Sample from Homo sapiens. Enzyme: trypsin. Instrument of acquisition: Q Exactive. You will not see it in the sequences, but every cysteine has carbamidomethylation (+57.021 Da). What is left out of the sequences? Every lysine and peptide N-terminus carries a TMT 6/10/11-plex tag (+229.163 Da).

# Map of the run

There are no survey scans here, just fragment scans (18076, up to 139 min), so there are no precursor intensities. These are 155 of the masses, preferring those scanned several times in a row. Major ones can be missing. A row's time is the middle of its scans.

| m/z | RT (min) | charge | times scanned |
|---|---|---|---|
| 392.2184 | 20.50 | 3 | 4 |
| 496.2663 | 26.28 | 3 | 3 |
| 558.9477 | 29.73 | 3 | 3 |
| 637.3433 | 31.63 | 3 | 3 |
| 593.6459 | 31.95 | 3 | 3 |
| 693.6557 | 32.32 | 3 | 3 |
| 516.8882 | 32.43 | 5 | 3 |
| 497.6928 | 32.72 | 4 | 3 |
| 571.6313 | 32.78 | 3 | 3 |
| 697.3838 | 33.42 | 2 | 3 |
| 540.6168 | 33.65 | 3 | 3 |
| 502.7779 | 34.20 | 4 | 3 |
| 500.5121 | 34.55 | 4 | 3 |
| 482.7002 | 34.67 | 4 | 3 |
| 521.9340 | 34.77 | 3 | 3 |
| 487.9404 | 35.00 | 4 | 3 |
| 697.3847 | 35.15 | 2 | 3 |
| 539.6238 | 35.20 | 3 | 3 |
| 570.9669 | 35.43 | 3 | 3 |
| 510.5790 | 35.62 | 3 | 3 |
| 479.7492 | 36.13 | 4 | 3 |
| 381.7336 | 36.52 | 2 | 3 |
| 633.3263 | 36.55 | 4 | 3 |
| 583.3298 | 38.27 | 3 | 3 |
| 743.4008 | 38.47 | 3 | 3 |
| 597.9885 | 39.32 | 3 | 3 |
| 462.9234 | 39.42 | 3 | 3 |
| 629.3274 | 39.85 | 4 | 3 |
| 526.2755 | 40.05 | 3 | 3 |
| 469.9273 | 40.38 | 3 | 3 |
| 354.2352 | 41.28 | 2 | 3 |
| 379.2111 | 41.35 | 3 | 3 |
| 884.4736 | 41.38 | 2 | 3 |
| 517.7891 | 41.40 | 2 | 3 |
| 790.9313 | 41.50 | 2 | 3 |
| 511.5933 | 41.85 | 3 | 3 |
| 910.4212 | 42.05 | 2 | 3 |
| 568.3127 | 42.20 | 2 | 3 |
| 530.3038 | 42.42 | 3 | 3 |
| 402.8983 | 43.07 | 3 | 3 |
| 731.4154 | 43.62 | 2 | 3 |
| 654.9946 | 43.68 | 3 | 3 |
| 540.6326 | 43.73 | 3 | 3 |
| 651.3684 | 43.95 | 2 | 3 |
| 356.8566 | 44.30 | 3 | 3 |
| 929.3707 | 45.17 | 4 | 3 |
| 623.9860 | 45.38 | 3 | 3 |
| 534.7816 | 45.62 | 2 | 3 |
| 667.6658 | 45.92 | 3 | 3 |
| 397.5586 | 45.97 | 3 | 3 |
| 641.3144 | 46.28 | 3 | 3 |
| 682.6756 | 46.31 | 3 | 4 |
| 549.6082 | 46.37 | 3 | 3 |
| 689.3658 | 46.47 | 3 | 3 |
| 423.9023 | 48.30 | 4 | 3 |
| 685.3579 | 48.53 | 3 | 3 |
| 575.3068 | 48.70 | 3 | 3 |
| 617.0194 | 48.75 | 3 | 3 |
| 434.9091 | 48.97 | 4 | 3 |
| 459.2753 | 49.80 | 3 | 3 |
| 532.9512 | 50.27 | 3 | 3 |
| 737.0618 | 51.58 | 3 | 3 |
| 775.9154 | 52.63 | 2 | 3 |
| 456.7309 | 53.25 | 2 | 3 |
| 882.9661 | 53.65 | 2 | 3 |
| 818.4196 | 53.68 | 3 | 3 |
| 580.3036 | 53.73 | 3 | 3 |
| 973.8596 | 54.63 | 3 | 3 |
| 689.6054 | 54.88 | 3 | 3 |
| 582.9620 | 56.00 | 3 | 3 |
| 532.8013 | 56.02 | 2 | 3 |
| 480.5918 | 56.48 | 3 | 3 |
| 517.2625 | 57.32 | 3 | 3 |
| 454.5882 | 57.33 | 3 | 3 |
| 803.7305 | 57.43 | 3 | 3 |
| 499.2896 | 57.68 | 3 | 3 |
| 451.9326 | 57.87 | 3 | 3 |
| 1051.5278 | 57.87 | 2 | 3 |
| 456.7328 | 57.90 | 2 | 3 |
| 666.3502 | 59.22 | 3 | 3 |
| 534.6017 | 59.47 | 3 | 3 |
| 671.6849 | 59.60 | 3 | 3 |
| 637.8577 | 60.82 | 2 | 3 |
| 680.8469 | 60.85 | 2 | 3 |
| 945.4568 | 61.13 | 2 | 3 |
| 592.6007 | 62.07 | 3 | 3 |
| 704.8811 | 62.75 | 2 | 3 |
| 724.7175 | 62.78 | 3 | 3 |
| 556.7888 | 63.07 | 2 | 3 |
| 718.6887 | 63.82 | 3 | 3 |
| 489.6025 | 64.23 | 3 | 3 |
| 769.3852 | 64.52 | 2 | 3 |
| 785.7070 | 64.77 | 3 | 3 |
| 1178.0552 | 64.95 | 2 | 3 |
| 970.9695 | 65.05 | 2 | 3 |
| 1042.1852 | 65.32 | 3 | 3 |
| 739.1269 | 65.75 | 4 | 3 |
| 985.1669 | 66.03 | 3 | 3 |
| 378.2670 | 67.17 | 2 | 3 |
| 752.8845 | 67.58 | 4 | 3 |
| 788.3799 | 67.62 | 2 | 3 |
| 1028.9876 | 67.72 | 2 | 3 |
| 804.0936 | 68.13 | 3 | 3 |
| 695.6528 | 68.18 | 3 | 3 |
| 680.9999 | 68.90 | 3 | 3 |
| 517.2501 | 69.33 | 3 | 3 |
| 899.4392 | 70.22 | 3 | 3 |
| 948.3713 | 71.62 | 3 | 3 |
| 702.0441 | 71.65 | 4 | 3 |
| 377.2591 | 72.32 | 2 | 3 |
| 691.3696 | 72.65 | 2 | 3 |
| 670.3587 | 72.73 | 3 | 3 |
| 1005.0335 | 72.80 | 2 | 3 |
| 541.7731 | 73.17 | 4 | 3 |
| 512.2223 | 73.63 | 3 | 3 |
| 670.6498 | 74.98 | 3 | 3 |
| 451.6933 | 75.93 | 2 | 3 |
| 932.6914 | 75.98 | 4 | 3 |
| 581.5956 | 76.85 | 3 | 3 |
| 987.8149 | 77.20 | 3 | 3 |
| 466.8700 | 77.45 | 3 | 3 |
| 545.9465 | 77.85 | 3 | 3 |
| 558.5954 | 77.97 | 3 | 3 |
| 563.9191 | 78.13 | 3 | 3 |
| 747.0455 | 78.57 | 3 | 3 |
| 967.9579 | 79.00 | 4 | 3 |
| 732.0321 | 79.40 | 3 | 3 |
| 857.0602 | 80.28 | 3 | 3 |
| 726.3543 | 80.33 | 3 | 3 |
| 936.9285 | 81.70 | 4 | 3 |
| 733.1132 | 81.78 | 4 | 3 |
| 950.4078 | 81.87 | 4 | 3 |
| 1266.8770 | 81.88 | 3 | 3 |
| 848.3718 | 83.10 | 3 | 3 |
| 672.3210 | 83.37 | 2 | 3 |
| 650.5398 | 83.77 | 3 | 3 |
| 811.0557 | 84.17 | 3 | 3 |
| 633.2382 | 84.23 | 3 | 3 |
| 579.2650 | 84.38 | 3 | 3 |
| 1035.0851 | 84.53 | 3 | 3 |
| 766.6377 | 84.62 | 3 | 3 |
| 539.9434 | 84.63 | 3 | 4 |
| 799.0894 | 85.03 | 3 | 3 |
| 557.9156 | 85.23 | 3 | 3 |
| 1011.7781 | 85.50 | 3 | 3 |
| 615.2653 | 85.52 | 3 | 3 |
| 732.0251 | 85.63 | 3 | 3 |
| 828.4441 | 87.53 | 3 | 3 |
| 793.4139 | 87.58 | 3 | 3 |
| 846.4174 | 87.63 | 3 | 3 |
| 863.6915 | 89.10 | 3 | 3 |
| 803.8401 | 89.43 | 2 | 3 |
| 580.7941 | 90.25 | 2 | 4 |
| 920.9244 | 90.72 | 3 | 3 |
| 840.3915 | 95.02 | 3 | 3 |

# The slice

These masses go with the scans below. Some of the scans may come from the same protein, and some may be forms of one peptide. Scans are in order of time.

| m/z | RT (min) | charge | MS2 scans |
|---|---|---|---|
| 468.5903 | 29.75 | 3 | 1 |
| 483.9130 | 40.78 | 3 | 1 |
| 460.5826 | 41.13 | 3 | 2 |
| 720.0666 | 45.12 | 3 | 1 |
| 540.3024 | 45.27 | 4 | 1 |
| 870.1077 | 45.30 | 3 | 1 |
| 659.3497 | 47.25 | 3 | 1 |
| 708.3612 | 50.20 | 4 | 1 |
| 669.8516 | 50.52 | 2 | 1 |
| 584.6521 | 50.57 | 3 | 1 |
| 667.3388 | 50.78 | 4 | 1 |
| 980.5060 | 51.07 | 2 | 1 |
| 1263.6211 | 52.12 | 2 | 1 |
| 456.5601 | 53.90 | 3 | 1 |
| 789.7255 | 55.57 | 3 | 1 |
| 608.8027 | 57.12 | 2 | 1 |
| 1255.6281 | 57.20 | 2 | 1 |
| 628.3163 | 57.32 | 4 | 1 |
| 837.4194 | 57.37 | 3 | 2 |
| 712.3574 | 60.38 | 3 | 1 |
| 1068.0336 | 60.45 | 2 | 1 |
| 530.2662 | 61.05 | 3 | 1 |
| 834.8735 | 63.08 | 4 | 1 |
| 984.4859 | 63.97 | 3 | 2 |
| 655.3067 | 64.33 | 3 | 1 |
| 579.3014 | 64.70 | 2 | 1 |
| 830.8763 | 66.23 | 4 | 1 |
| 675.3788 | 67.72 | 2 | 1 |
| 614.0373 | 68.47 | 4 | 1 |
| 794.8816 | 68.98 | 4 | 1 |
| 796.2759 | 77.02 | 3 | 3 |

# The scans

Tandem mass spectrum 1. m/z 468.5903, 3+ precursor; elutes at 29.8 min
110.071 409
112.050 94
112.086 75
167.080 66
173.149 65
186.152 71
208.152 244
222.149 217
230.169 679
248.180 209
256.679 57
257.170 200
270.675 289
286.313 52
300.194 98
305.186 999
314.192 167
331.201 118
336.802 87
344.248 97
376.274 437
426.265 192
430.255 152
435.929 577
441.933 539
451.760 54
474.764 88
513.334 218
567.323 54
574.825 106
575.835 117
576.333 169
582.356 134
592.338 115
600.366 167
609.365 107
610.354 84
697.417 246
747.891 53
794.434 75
First choice: RGPS[+79.9663]PSHK
Certainty: confident, 99%
Ion assignments: 376.274 = y1 +K; 513.334 = y2 +H; 257.170 = y2(2+); 600.366 = y3 +S; 697.417 = y4 +P; 222.149 = b2(2+) +RG; 270.675 = b3(2+) +P; 582.356 = y3-H2O; 426.265 = b2-NH3; 609.365 = b4-H3PO4; 305.186 = b4-H3PO4(2+); 435.929 = precursor-H3PO4(3+); 110.071 = imm H; 112.086 = imm R-NH3; 230.169 = cleaved tag

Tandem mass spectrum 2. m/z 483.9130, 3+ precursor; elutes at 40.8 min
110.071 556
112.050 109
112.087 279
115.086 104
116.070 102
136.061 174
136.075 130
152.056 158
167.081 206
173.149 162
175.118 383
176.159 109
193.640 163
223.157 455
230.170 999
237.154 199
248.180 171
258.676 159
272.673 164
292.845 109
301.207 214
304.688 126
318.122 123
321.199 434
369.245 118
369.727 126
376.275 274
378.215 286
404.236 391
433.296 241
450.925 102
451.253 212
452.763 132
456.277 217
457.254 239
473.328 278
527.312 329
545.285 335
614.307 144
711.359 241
First choice: RSAPPS[+79.9663]PLCR
Certainty: confident, 99%
Ion assignments: 175.118 = y1 +R; 545.285 = y4 +PLC; 193.640 = b1(2+) +R; 237.154 = b2(2+) +S; 272.673 = b3(2+) +A; 321.199 = b4(2+) +P; 369.727 = b5(2+) +P; 318.122 = y2-NH3; 614.307 = y5-H3PO4; 711.359 = y6-H3PO4; 456.277 = b2-NH3; 527.312 = b3-NH3; 404.236 = b6-H3PO4(2+); 452.763 = b7-H3PO4(2+); 451.253 = precursor-H3PO4(3+); 112.087 = imm R-NH3; 230.170 = cleaved tag

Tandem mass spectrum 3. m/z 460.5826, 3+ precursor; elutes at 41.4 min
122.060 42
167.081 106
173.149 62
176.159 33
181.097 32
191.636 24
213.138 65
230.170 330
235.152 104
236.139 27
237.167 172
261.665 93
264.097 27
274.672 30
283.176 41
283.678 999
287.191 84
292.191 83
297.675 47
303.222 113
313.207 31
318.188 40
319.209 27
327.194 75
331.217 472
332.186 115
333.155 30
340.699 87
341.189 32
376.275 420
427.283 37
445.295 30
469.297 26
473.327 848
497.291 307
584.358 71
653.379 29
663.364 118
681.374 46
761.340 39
First choice: TPS[+79.9663]PSQPK
Certainty: confident, 98%
Ion assignments: 376.275 = y1 +K; 473.327 = y2 +P; 237.167 = y2(2+); 331.217 = b1 +T; 584.358 = y3-NH3; 497.291 = b3-H3PO4; 681.374 = b5-H3PO4; 761.340 = b5-H2O; 303.222 = a1; 230.170 = cleaved tag

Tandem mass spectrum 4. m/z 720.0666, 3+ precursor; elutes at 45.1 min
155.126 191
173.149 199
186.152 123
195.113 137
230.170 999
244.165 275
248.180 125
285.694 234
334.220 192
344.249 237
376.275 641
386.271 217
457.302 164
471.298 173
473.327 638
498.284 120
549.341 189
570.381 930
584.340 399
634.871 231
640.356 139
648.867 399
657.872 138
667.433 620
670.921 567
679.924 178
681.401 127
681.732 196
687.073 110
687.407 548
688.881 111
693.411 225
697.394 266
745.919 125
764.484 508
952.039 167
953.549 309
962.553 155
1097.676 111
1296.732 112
First choice: RES[+79.9663]KPEEPPPPK
Certainty: confident, 99%
Ion assignments: 376.275 = y1 +K; 473.327 = y2 +P; 570.381 = y3 +P; 285.694 = y3(2+); 667.433 = y4 +P; 334.220 = y4(2+); 764.484 = y5 +P; 386.271 = b1 +R; 498.284 = b2-NH3; 471.298 = b4-H3PO4(2+); 1296.732 = b7-H3PO4; 648.867 = b7-H3PO4(2+); 697.394 = b8-H3PO4(2+); 745.919 = b9-H3PO4(2+); 687.407 = precursor-H3PO4(3+); 195.113 = int(PP); 230.170 = cleaved tag

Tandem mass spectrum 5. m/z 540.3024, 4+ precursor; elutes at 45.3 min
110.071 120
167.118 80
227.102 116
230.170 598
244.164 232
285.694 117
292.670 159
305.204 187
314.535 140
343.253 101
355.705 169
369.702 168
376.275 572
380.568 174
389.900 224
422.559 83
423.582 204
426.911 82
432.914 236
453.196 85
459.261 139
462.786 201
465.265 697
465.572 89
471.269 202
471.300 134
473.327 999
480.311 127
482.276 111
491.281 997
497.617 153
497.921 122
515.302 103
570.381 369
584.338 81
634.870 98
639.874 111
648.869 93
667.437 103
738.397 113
Same neutral mass as scan 4, in a different charge state and at about the same time. Shared peaks include scan 4's y1, y2, y3, y3(2+) and y4.
First choice: RES[+79.9663]KPEEPPPPK
Certainty: confident, 99%
Ion assignments: 376.275 = y1 +K; 473.327 = y2 +P; 570.381 = y3 +P; 285.694 = y3(2+); 667.437 = y4 +P; 422.559 = b6(3+); 465.572 = b7(3+) +E; 497.921 = b8(3+) +P; 584.338 = b3-H3PO4; 292.670 = b3-H3PO4(2+); 471.300 = b4-H3PO4(2+); 648.869 = b7-H3PO4(2+); 453.196 = int(PEEP); 230.170 = cleaved tag

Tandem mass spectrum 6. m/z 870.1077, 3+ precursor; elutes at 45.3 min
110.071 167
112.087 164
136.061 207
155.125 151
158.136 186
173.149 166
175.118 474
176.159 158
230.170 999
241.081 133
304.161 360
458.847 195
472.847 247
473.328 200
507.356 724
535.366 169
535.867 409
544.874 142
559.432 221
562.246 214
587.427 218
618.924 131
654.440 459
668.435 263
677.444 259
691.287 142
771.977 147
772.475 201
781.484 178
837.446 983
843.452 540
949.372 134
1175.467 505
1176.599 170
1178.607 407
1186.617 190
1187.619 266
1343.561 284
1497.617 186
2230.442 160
First choice: KKS[+79.9663]GPPAPEEEEEEER
Certainty: confident, 99%
Ion assignments: 175.118 = y1 +R; 304.161 = y2 +E; 562.246 = y4 +EE; 691.287 = y5 +E; 949.372 = y7 +EE; 1175.467 = y9 +PE; 1343.561 = y11 +PA; 1497.617 = y13 +GP; 587.427 = b1 +K; 472.847 = b2(2+) +K; 507.356 = b3-H3PO4(2+); 535.867 = b4-H3PO4(2+); 668.435 = b7-H3PO4(2+); 781.484 = b9-H3PO4(2+); 559.432 = a1; 837.446 = precursor-H3PO4(3+); 112.087 = imm R-NH3; 230.170 = cleaved tag

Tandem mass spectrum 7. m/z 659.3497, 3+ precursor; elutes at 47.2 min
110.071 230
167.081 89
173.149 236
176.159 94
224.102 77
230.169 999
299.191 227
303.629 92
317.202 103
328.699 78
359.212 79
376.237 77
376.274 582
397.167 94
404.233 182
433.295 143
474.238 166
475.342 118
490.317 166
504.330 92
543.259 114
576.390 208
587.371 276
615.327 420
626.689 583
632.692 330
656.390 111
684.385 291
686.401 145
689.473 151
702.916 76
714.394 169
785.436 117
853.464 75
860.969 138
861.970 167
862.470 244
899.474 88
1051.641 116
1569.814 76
First choice: EDS[+79.9663]QRPGAHLTVK
Certainty: confident, 99%
Ion assignments: 376.274 = y1 +K; 475.342 = y2 +V; 576.390 = y3 +T; 689.473 = y4 +L; 1051.641 = y8; 359.212 = b1 +E; 474.238 = b2 +D; 702.916 = y11-H3PO4(2+); 543.259 = b3-H3PO4; 626.689 = precursor-H3PO4(3+); 110.071 = imm H; 230.169 = cleaved tag

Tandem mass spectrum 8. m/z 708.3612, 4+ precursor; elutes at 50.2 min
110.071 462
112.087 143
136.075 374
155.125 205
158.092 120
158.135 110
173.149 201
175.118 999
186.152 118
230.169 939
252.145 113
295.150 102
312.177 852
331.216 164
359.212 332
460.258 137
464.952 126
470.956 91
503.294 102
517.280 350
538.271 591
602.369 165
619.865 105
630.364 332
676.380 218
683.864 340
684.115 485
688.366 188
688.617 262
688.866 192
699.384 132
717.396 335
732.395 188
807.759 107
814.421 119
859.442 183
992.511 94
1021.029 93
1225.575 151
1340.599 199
First choice: ETGLSYTEDDKKAS[+79.9663]PEHR
Certainty: fairly confident, 90%
Not ruled out: ETGLSYT[+79.9663]EDDKKASPEHR (doubtful, 5%)
Ion assignments for the first candidate: 175.118 = y1 +R; 312.177 = y2 +H; 538.271 = y4 +PE; 359.212 = b1 +E; 460.258 = b2 +T; 517.280 = b3 +G; 630.364 = b4 +L; 717.396 = b5 +S; 1225.575 = b9; 1340.599 = b10 +D; 158.092 = y1-NH3; 295.150 = y2-NH3; 699.384 = b5-H2O; 331.216 = a1; 602.369 = a4; 683.864 = precursor-H3PO4(4+); 110.071 = imm H; 112.087 = imm R-NH3; 136.075 = imm Y; 230.169 = cleaved tag; 684.115 = precursor-H3PO4(4+) isotope

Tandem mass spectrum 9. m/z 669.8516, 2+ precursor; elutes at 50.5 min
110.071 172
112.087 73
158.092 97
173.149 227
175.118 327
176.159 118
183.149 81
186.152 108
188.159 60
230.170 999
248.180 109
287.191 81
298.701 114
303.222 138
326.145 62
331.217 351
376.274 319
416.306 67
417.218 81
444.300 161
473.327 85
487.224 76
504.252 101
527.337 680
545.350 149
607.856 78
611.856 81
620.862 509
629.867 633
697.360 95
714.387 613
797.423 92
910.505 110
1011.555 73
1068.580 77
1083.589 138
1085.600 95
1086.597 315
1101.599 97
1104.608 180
First choice: TLT[+79.9663]PISGGQR
Certainty: confident, 99%
Ion assignments: 175.118 = y1 +R; 417.218 = y4 +GGQ; 504.252 = y5 +S; 714.387 = y7 +PI; 331.217 = b1 +T; 444.300 = b2 +L; 158.092 = y1-NH3; 487.224 = y5-NH3; 697.360 = y7-NH3; 797.423 = y8-H3PO4; 910.505 = y9-H3PO4; 527.337 = b3-H3PO4; 303.222 = a1; 416.306 = a2; 620.862 = precursor-H3PO4(2+); 112.087 = imm R-NH3; 230.170 = cleaved tag

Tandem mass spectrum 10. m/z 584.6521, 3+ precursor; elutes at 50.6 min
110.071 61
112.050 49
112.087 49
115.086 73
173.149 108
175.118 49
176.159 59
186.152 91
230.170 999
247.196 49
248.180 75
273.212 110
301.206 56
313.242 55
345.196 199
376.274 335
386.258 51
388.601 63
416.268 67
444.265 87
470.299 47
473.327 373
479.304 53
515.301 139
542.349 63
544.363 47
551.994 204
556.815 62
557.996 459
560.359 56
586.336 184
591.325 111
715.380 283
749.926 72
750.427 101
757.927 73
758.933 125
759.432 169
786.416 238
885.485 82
First choice: DVAAEAVARS[+79.9663]PK
Certainty: confident, 99%
Ion assignments: 376.274 = y1 +K; 473.327 = y2 +P; 345.196 = b1 +D; 444.265 = b2 +V; 515.301 = b3 +A; 586.336 = b4 +A; 715.380 = b5 +E; 786.416 = b6 +A; 885.485 = b7 +V; 556.815 = b9(2+) +AR; 542.349 = y3-H3PO4; 470.299 = y7-H3PO4(2+); 591.325 = b10-H3PO4(2+); 416.268 = a2; 551.994 = precursor-H3PO4(3+); 112.087 = imm R-NH3; 230.170 = cleaved tag

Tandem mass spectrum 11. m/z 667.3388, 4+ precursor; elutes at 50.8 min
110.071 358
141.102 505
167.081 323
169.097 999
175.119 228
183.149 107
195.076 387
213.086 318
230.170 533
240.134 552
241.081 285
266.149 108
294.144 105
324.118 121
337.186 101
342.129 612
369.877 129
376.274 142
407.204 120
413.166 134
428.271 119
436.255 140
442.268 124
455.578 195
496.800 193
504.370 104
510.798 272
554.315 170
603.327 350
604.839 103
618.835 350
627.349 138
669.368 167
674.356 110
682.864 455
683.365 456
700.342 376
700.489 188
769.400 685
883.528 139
First choice: RLQQQHSEQPPLQPS[+79.9663]PVMTR
Certainty: fairly confident, 90%
Ion assignments: 175.119 = y1 +R; 407.204 = y3 +MT; 603.327 = y5 +PV; 883.528 = b5; 442.268 = b5(2+); 510.798 = b6(2+) +H; 554.315 = b7(2+) +S; 369.877 = b7(3+); 618.835 = b8(2+) +E; 682.864 = b9(2+) +Q; 455.578 = b9(3+); 769.400 = y7-H3PO4; 674.356 = b9-NH3(2+); 436.255 = int(QPPL); 110.071 = imm H; 230.170 = cleaved tag; 683.365 = b9(2+) isotope

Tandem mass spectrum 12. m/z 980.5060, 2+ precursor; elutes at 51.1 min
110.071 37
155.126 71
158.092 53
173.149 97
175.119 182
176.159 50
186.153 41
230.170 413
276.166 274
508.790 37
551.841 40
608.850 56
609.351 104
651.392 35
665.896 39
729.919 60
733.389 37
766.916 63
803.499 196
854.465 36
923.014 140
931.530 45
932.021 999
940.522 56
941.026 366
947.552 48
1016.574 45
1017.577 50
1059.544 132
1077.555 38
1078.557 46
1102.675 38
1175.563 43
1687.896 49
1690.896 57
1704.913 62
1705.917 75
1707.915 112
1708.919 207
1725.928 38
First choice: TKDSGS[+79.9663]ISLQETR
Certainty: leaning, 80%
Not ruled out: TKDS[+79.9663]GSISLQETR (doubtful, 5%)
Ion assignments for the first candidate: 175.119 = y1 +R; 276.166 = y2 +T; 733.389 = y6; 803.499 = b3 +TKD; 947.552 = b5 +SG; 158.092 = y1-NH3; 1059.544 = y10-H3PO4; 1016.574 = b6-H3PO4; 508.790 = b6-H3PO4(2+); 608.850 = b8-H3PO4(2+); 1687.896 = b12-H3PO4; 931.530 = precursor-H3PO4(2+); 230.170 = cleaved tag; 1017.577 = b6-H3PO4 isotope

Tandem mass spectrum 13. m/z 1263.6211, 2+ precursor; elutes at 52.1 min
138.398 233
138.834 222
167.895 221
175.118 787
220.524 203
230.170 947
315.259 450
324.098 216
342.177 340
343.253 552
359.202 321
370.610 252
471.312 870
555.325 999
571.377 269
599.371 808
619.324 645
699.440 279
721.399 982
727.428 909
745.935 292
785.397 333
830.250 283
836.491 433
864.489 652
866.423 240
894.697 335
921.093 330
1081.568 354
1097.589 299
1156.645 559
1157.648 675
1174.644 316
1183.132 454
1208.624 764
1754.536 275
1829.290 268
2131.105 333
First choice: LQQQHSEQPPLQPS[+79.9663]PVM[+15.9949]TR
Certainty: confident, 98%
Ion assignments: 175.118 = y1 +R; 619.324 = y5; 343.253 = b1 +L; 471.312 = b2 +Q; 599.371 = b3 +Q; 727.428 = b4 +Q; 864.489 = b5 +H; 1208.624 = b8 +SEQ; 359.202 = y3-CH4SO; 555.325 = y5-CH4SO; 785.397 = y7-H3PO4; 315.259 = a1; 571.377 = a3; 836.491 = a5; 230.170 = cleaved tag

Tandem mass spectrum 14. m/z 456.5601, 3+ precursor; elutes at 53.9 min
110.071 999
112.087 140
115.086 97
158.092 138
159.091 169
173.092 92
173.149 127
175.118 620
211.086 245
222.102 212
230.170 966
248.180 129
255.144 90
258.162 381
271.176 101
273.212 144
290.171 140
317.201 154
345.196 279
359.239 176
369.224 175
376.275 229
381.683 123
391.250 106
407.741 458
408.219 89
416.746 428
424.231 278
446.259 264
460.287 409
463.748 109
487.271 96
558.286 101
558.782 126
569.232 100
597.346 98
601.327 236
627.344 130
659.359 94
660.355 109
First choice: STS[+79.9663]WHTALR
Certainty: leaning, 80%
Not ruled out: ST[+79.9663]SWHTALR (doubtful, 15%)
Ion assignments for the first candidate: 175.118 = y1 +R; 359.239 = y3 +AL; 460.287 = y4 +T; 597.346 = y5 +H; 317.201 = b1 +S; 158.092 = y1-NH3; 271.176 = y2-NH3; 290.171 = y5-H2O(2+); 487.271 = b3-H3PO4; 110.071 = imm H; 112.087 = imm R-NH3; 159.091 = imm W; 230.170 = cleaved tag

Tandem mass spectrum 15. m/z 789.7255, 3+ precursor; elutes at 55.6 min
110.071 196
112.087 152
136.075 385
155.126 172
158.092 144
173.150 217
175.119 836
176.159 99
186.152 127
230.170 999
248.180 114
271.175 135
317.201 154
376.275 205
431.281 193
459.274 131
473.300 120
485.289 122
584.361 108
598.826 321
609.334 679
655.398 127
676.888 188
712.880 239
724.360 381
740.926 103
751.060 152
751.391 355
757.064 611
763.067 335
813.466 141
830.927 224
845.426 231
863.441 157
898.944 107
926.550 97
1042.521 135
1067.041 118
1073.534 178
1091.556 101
First choice: SRS[+79.9663]TSDLDKDDASYLR
Certainty: tentative, 40%
Not ruled out: SRSTS[+79.9663]DLDKDDASYLR (doubtful, 25%); SRST[+79.9663]SDLDKDDASYLR (doubtful, 25%)
Ion assignments for the first candidate: 175.119 = y1 +R; 609.334 = y5; 724.360 = y6 +D; 598.826 = y8(2+) +KD; 712.880 = y10(2+) +LD; 317.201 = b1 +S; 473.300 = b2 +R; 158.092 = y1-NH3; 271.175 = y2-NH3; 898.944 = y14-H3PO4(2+); 845.426 = b6-H3PO4; 1073.534 = b8-H3PO4; 830.927 = b11-H3PO4(2+); 757.064 = precursor-H3PO4(3+); 112.087 = imm R-NH3; 136.075 = imm Y; 230.170 = cleaved tag

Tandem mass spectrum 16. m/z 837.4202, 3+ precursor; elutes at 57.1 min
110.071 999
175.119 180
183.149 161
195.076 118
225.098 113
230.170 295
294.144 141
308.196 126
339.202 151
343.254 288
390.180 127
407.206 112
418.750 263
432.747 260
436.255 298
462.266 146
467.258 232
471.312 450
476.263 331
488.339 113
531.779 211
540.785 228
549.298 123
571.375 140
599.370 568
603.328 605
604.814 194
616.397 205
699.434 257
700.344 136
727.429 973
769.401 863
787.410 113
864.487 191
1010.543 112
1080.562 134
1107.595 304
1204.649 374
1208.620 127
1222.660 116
Against scan 13, this peptide measures about 15.99 Da lighter. The peaks in common include scan 13's b1, b2, b3, b4, b5, b8 and y1. Moved by the same mass: that scan's y5 to 603.328.
First choice: LQQQHSEQPPLQPS[+79.9663]PVMTR
Certainty: confident, 99%
Ion assignments: 175.119 = y1 +R; 407.206 = y3 +MT; 603.328 = y5 +PV; 343.254 = b1 +L; 471.312 = b2 +Q; 599.370 = b3 +Q; 727.429 = b4 +Q; 864.487 = b5 +H; 432.747 = b5(2+); 476.263 = b6(2+) +S; 1080.562 = b7 +E; 540.785 = b7(2+); 1208.620 = b8 +Q; 604.814 = b8(2+); 390.180 = y3-NH3; 769.401 = y7-H3PO4; 1010.543 = y9-H3PO4; 1107.595 = y10-H3PO4; 1204.649 = y11-H3PO4; 467.258 = b6-H2O(2+); 531.779 = b7-H2O(2+); 571.375 = a3; 699.434 = a4; 225.098 = int(HS); 308.196 = int(PPL); 339.202 = int(PLQ); 436.255 = int(QPPL); 110.071 = imm H; 230.170 = cleaved tag

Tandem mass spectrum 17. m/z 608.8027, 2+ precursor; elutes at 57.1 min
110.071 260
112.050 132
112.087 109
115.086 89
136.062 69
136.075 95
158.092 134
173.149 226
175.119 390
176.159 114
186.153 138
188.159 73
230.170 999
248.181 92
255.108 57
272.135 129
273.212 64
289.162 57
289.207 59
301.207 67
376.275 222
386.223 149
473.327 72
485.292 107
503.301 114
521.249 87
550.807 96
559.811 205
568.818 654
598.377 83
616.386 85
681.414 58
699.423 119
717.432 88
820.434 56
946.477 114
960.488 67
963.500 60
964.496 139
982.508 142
First choice: S[+79.9663]SVLTMNR
Certainty: fairly confident, 90%
Not ruled out: SS[+79.9663]VLTMNR (doubtful, 5%)
Ion assignments for the first candidate: 175.119 = y1 +R; 289.162 = y2 +N; 521.249 = y4 +TM; 820.434 = y7 +SVL; 158.092 = y1-NH3; 272.135 = y2-NH3; 386.223 = b2-H3PO4; 485.292 = b3-H3PO4; 598.377 = b4-H3PO4; 699.423 = b5-H3PO4; 559.811 = precursor-H3PO4(2+); 112.087 = imm R-NH3; 230.170 = cleaved tag

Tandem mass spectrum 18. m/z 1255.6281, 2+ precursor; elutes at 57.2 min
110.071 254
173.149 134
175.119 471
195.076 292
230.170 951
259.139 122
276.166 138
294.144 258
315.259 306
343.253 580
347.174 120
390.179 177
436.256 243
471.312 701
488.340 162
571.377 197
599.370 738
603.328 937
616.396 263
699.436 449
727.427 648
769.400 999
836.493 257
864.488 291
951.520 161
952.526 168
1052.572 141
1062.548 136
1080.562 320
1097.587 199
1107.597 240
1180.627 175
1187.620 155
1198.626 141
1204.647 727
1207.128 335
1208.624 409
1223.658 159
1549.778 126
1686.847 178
The same neutral mass as scan 16, in a different charge state and at about the same time. Recurring here: scan 16's b2, b3, b4, b5, b7, b8, y1 and y5.
First choice: LQQQHSEQPPLQPS[+79.9663]PVMTR
Certainty: confident, 99%
Ion assignments: 175.119 = y1 +R; 276.166 = y2 +T; 603.328 = y5 +PVM; 343.253 = b1 +L; 471.312 = b2 +Q; 599.370 = b3 +Q; 727.427 = b4 +Q; 864.488 = b5 +H; 951.520 = b6 +S; 1080.562 = b7 +E; 1208.624 = b8 +Q; 259.139 = y2-NH3; 390.179 = y3-NH3; 769.400 = y7-H3PO4; 1107.597 = y10-H3PO4; 1204.647 = y11-H3PO4; 1062.548 = b7-H2O; 315.259 = a1; 571.377 = a3; 699.436 = a4; 836.493 = a5; 1052.572 = a7; 1180.627 = a8; 436.256 = int(QPPL); 110.071 = imm H; 230.170 = cleaved tag; 952.526 = b6 isotope

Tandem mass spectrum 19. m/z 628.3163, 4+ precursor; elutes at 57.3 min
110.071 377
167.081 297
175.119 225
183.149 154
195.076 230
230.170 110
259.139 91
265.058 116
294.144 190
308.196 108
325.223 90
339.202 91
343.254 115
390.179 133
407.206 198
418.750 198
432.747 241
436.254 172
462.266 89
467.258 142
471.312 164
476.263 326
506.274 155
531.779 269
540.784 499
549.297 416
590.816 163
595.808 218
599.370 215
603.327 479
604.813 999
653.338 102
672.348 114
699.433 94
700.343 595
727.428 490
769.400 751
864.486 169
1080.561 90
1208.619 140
Same neutral mass as scan 16, at another charge and at about the same time. Recurring here: scan 16's b6(2+), b7, b7(2+), b8, b8(2+), y1, y3 and y5.
First choice: LQQQHSEQPPLQPS[+79.9663]PVMTR
Certainty: confident, 99%
Ion assignments: 175.119 = y1 +R; 407.206 = y3 +MT; 506.274 = y4 +V; 603.327 = y5 +P; 343.254 = b1 +L; 471.312 = b2 +Q; 599.370 = b3 +Q; 727.428 = b4 +Q; 864.486 = b5 +H; 432.747 = b5(2+); 476.263 = b6(2+) +S; 1080.561 = b7 +E; 540.784 = b7(2+); 1208.619 = b8 +Q; 604.813 = b8(2+); 653.338 = b9(2+) +P; 259.139 = y2-NH3; 390.179 = y3-NH3; 672.348 = y6-H3PO4; 769.400 = y7-H3PO4; 467.258 = b6-H2O(2+); 531.779 = b7-H2O(2+); 595.808 = b8-H2O(2+); 699.433 = a4; 265.058 = int(PS[+79.9663]); 308.196 = int(PPL); 339.202 = int(PLQ); 436.254 = int(QPPL); 110.071 = imm H; 230.170 = cleaved tag

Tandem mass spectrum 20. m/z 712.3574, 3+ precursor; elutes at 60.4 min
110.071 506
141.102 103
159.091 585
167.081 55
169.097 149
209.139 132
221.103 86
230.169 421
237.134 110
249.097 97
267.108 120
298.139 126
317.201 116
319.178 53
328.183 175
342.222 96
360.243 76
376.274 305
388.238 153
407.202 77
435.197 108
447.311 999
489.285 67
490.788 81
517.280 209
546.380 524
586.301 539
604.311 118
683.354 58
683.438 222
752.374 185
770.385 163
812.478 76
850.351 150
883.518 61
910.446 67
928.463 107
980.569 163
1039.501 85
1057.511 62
First choice: SAES[+79.9663]PSWTPAEHVAK
Certainty: leaning, 65%
Not ruled out: SAESPS[+79.9663]WTPAEHVAK (doubtful, 20%); SAESPSWT[+79.9663]PAEHVAK (doubtful, 10%)
Ion assignments for the first candidate: 376.274 = y1 +K; 447.311 = y2 +A; 546.380 = y3 +V; 683.438 = y4 +H; 342.222 = y4(2+); 812.478 = y5 +E; 883.518 = y6 +A; 980.569 = y7 +P; 490.788 = y7(2+); 317.201 = b1 +S; 388.238 = b2 +A; 517.280 = b3 +E; 586.301 = b4-H3PO4; 683.354 = b5-H3PO4; 770.385 = b6-H3PO4; 850.351 = b6-H2O; 1057.511 = b8-H3PO4; 360.243 = a2; 489.285 = a3; 141.102 = int(PA-CO); 169.097 = int(PA); 209.139 = int(HV-CO); 237.134 = int(HV); 249.097 = int(EH-H2O); 267.108 = int(EH); 298.139 = int(PAE); 435.197 = int(PAEH); 110.071 = imm H; 159.091 = imm W; 230.169 = cleaved tag

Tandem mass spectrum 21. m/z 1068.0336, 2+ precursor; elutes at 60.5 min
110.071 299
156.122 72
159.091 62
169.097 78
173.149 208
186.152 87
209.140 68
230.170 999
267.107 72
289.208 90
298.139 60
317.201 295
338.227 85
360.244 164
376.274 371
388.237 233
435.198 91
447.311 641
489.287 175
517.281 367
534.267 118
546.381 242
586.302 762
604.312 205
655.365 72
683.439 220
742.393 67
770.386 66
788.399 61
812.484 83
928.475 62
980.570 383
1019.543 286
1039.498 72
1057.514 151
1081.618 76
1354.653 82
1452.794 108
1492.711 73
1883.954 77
First choice: SAESPSWT[+79.9663]PAEHVAK
Certainty: tentative, 60%
Not ruled out: SAESPS[+79.9663]WTPAEHVAK (doubtful, 35%)
Ion assignments for the first candidate: 376.274 = y1 +K; 447.311 = y2 +A; 546.381 = y3 +V; 683.439 = y4 +H; 812.484 = y5 +E; 980.570 = y7 +PA; 317.201 = b1 +S; 388.237 = b2 +A; 517.281 = b3 +E; 604.312 = b4 +S; 788.399 = b6 +PS; 586.302 = b4-H2O; 770.386 = b6-H2O; 1057.514 = b8-H3PO4; 1354.653 = b11-H3PO4; 289.208 = a1; 360.244 = a2; 489.287 = a3; 169.097 = int(PA); 267.107 = int(EH); 298.139 = int(PAE); 435.198 = int(PAEH); 534.267 = int(PAEHV); 110.071 = imm H; 159.091 = imm W; 230.170 = cleaved tag

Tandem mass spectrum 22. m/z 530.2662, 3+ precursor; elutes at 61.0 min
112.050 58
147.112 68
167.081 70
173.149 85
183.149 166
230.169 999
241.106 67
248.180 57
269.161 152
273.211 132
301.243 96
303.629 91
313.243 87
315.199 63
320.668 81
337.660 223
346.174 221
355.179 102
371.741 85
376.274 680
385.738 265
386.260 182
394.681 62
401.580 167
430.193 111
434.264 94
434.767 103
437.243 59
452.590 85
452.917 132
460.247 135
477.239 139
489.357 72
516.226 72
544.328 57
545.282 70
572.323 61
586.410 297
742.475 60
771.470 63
First choice: not identified

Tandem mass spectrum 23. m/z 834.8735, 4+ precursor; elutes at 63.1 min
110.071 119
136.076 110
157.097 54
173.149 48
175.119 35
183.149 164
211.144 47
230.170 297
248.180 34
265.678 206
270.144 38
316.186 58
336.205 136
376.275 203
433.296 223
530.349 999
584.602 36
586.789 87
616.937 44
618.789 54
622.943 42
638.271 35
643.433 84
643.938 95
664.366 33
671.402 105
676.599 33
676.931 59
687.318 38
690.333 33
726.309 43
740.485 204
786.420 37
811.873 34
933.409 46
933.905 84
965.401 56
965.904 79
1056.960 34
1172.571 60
First choice: GRLDSSEM[+15.9949]DHS[+79.9663]ENEDYTMSSPLPGK
Certainty: tentative, 45%
Not ruled out: GRLDSSEM[+15.9949]DHSENEDYTMSS[+79.9663]PLPGK (doubtful, 30%); GRLDSSEM[+15.9949]DHSENEDYTMS[+79.9663]SPLPGK (doubtful, 10%); GRLDSSEM[+15.9949]DHSENEDYT[+79.9663]MSSPLPGK (doubtful, 5%)
Ion assignments for the first candidate: 376.275 = y1 +K; 433.296 = y2 +G; 530.349 = y3 +P; 265.678 = y3(2+); 643.433 = y4 +L; 740.485 = y5 +P; 965.401 = y23(3+); 671.402 = b4; 336.205 = b4(2+); 618.789 = b9(2+); 687.318 = b10(2+) +H; 676.599 = b15(3+); 1172.571 = b9-CH4SO; 183.149 = int(PL-CO); 211.144 = int(PL); 110.071 = imm H; 136.076 = imm Y; 230.170 = cleaved tag; 676.931 = b15(3+) isotope

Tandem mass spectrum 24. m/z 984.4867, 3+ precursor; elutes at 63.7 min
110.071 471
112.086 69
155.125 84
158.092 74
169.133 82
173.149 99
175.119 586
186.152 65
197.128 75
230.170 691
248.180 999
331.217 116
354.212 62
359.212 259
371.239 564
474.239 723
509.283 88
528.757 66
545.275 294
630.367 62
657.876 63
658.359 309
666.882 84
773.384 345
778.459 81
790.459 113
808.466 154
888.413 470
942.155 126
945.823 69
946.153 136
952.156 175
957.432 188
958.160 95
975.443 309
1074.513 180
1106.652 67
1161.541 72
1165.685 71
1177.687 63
First choice: not identified

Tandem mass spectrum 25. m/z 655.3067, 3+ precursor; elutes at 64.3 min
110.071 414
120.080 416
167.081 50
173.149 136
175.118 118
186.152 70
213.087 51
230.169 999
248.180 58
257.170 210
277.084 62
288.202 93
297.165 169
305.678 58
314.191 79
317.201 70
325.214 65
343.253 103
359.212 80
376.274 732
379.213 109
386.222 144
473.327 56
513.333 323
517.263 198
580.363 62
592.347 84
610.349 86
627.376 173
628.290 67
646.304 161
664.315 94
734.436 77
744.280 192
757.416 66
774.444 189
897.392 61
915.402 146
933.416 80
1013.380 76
First choice: SS[+79.9663]MEM[+15.9949]EGIFNHK
Certainty: fairly confident, 95%
Ion assignments: 376.274 = y1 +K; 513.333 = y2 +H; 257.170 = y2(2+); 627.376 = y3 +N; 314.191 = y3(2+); 774.444 = y4 +F; 317.201 = b1 +S; 744.280 = b4 +S[+79.9663]ME; 610.349 = y3-NH3; 305.678 = y3-NH3(2+); 757.416 = y4-NH3; 379.213 = y4-NH3(2+); 386.222 = b2-H3PO4; 517.263 = b3-H3PO4; 646.304 = b4-H3PO4; 1013.380 = b7-CH4SO; 277.084 = int(EM[+15.9949]); 110.071 = imm H; 120.080 = imm F; 230.169 = cleaved tag

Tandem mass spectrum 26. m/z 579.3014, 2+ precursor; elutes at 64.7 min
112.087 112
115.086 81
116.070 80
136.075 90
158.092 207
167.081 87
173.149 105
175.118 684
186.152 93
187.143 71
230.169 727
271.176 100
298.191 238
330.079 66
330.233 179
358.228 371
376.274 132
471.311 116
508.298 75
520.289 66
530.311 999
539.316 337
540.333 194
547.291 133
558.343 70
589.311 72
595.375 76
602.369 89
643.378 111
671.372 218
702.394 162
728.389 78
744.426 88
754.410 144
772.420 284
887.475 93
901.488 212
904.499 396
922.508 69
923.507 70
First choice: QLS[+79.9663]MTLR
Certainty: leaning, 70%
Ion assignments: 175.118 = y1 +R; 520.289 = y4 +MTL; 358.228 = b1 +Q; 471.311 = b2 +L; 158.092 = y1-NH3; 271.176 = y2-NH3; 589.311 = y5-H3PO4; 702.394 = y6-H3PO4; 540.333 = b3-H3PO4; 671.372 = b4-H3PO4; 772.420 = b5-H3PO4; 330.233 = a1; 530.311 = precursor-H3PO4(2+); 112.087 = imm R-NH3; 230.169 = cleaved tag

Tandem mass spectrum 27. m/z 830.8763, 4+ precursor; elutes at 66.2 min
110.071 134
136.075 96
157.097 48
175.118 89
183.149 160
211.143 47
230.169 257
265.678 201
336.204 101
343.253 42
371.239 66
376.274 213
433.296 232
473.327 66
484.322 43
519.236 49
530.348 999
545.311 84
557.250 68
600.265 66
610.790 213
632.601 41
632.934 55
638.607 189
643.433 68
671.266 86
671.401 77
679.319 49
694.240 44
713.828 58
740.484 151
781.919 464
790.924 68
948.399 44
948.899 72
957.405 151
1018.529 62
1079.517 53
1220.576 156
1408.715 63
First choice: GRLDSSEMDHS[+79.9663]ENEDYTMSSPLPGK
Certainty: fairly confident, 85%
Ion assignments: 376.274 = y1 +K; 433.296 = y2 +G; 530.348 = y3 +P; 265.678 = y3(2+); 643.433 = y4 +L; 740.484 = y5 +P; 671.401 = b4; 336.204 = b4(2+); 1220.576 = b9; 610.790 = b9(2+); 679.319 = b10(2+) +H; 671.266 = b15(3+); 713.828 = b11-H3PO4(2+); 957.405 = b15-H3PO4(2+); 183.149 = int(PL-CO); 211.143 = int(PL); 110.071 = imm H; 136.075 = imm Y; 230.169 = cleaved tag

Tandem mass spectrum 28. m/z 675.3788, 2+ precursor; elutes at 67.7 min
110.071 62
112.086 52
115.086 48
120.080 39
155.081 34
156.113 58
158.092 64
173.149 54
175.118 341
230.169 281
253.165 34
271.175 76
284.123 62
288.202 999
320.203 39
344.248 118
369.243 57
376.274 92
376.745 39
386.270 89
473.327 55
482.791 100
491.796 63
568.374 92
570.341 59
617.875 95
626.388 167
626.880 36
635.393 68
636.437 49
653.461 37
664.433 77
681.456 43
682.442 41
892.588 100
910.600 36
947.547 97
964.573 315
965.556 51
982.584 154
First choice: RLS[+79.9663]LPADIR
Certainty: confident, 99%
Ion assignments: 175.118 = y1 +R; 288.202 = y2 +I; 386.270 = b1 +R; 158.092 = y1-NH3; 271.175 = y2-NH3; 568.374 = b3-H3PO4; 681.456 = b4-H3PO4; 964.573 = b7-H3PO4; 482.791 = b7-H3PO4(2+); 626.388 = precursor-H3PO4(2+); 284.123 = int(PAD); 112.086 = imm R-NH3; 230.169 = cleaved tag

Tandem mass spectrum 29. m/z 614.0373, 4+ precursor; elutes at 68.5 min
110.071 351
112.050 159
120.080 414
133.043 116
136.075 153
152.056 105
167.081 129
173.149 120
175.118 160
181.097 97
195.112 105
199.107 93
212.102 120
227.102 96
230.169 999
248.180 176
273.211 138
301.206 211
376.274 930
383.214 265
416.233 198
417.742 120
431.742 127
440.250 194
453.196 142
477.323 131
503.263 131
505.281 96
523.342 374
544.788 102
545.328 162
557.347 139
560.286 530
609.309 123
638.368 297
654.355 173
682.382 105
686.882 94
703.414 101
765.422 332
First choice: APFHT[+79.9663]PPEEPNECDFK
Certainty: confident, 99%
Ion assignments: 376.274 = y1 +K; 523.342 = y2 +F; 638.368 = y3 +D; 301.206 = b1 +A; 545.328 = b3 +PF; 682.382 = b4 +H; 765.422 = b5-H3PO4; 383.214 = b5-H3PO4(2+); 431.742 = b6-H3PO4(2+); 544.788 = b8-H3PO4(2+); 609.309 = b9-H3PO4(2+); 273.211 = a1; 195.112 = int(PP); 199.107 = int(PE-CO); 212.102 = int(PN); 227.102 = int(PE); 453.196 = int(PPEE); 110.071 = imm H; 120.080 = imm F; 133.043 = imm C(cam); 230.169 = cleaved tag

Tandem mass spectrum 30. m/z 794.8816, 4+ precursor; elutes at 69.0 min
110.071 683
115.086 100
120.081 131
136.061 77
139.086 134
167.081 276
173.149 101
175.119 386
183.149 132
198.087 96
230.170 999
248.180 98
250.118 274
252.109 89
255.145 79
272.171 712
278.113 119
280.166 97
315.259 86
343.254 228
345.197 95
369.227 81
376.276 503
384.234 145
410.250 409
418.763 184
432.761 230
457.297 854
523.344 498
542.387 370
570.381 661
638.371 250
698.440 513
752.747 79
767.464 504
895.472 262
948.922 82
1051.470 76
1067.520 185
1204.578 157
First choice: LNIQS[+79.9663]PLTSQENSHNHGDGAEDFK
Certainty: confident, 99%
Ion assignments: 376.276 = y1 +K; 523.344 = y2 +F; 638.371 = y3 +D; 895.472 = y6 +GAE; 1067.520 = y8 +GD; 1204.578 = y9 +H; 1051.470 = y17(2+); 343.254 = b1 +L; 457.297 = b2 +N; 570.381 = b3 +I; 698.440 = b4 +Q; 948.922 = y15-NH3(2+); 767.464 = b5-H3PO4; 315.259 = a1; 542.387 = a3; 252.109 = int(HN); 110.071 = imm H; 120.081 = imm F; 230.170 = cleaved tag

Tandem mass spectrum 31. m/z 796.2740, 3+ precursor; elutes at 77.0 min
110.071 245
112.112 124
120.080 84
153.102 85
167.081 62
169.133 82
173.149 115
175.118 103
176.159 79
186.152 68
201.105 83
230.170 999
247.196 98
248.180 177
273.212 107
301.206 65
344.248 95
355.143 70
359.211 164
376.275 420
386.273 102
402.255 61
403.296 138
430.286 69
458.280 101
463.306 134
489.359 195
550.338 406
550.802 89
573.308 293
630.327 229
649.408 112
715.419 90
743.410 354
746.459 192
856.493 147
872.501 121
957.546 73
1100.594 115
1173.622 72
First choice: unassigned

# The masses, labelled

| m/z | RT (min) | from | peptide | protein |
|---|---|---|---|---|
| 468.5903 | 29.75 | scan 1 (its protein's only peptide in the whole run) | RGPS[+79.9663]PSHK | THSD1 (rests on one peptide) |
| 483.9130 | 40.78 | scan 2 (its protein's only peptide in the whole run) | RSAPPS[+79.9663]PLCR | PHF1 (rests on one peptide) |
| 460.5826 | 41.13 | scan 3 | TPS[+79.9663]PSQPK | PDS5B |
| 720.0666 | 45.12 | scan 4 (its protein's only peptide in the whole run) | RES[+79.9663]KPEEPPPPK | MEN1 (rests on one peptide) |
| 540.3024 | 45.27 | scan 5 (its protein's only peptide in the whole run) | RES[+79.9663]KPEEPPPPK | MEN1 (rests on one peptide) |
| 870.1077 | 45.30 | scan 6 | KKS[+79.9663]GPPAPEEEEEEER | PDS5B |
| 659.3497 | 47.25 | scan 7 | EDS[+79.9663]QRPGAHLTVK | HNRNPA1 (or a close relative) |
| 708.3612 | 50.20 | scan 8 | ETGLSYTEDDKKAS[+79.9663]PEHR (site uncertain) | ORC1 |
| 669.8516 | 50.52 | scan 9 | TLT[+79.9663]PISGGQR | ORC1 |
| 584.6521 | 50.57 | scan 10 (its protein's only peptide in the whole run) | DVAAEAVARS[+79.9663]PK | POMT2 (rests on one peptide) |
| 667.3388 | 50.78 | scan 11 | RLQQQHSEQPPLQPS[+79.9663]PVMTR | TOR1AIP1 |
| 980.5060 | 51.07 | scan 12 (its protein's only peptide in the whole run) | TKDSGS[+79.9663]ISLQETR (site uncertain) | SLK (rests on one peptide) |
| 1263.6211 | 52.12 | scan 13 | LQQQHSEQPPLQPS[+79.9663]PVM[+15.9949]TR | TOR1AIP1 |
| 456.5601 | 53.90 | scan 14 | STS[+79.9663]WHTALR (site uncertain) | TRIO |
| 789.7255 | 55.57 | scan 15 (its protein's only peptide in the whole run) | SRS[+79.9663]TSDLDKDDASYLR (site uncertain) | CEP192 (rests on one peptide) |
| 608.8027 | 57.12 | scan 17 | S[+79.9663]SVLTMNR (site uncertain) | ORC1 |
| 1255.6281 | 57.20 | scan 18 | LQQQHSEQPPLQPS[+79.9663]PVMTR | TOR1AIP1 |
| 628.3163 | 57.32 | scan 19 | LQQQHSEQPPLQPS[+79.9663]PVMTR | TOR1AIP1 |
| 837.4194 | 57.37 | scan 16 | LQQQHSEQPPLQPS[+79.9663]PVMTR | TOR1AIP1 |
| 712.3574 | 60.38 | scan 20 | SAES[+79.9663]PSWTPAEHVAK (site uncertain) | ORC1 |
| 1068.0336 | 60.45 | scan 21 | SAESPSWT[+79.9663]PAEHVAK (site uncertain) | ORC1 |
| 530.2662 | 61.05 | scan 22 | no label | - |
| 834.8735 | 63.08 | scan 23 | GRLDSSEM[+15.9949]DHS[+79.9663]ENEDYTMSSPLPGK (site uncertain) | PDS5B |
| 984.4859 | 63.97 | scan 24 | no label | - |
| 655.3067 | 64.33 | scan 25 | SS[+79.9663]MEM[+15.9949]EGIFNHK | TRIO |
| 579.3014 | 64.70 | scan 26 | QLS[+79.9663]MTLR (uncertain) | CDK16, if the peptide is right |
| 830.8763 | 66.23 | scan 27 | GRLDSSEMDHS[+79.9663]ENEDYTMSSPLPGK | PDS5B |
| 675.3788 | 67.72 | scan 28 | RLS[+79.9663]LPADIR | CDK16 (or a close relative) |
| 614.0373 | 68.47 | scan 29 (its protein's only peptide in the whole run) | APFHT[+79.9663]PPEEPNECDFK | DBF4 (rests on one peptide) |
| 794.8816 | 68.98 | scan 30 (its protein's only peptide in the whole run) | LNIQS[+79.9663]PLTSQENSHNHGDGAEDFK | SIN3B (rests on one peptide) |
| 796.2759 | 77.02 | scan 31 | no label | - |

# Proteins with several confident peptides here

- Scans 3, 6, 23 and 27: 3 peptides of Sister chromatid cohesion protein PDS5 homolog B (PDS5B, Q9NTI5). These scans cover residues 1172-1196, 1317-1332 and 1381-1388 of its 1447 residues.
- Scans 8, 9, 17, 20 and 21: 4 peptides of Origin recognition complex subunit 1 (ORC1, Q13415). These scans cover residues 196-210, 298-315, 335-344 and 383-390 of its 861 residues.
- Scans 11, 13, 16, 18 and 19: 2 peptides of Torsin-1A-interacting protein 1 (TOR1AIP1, Q5JTV8). These scans cover residues 129-148 of its 583 residues.
- Scans 14 and 25: 2 peptides of Triple functional domain protein (TRIO, O75962). These scans cover residues 1723-1734 and 2629-2637 of its 3097 residues.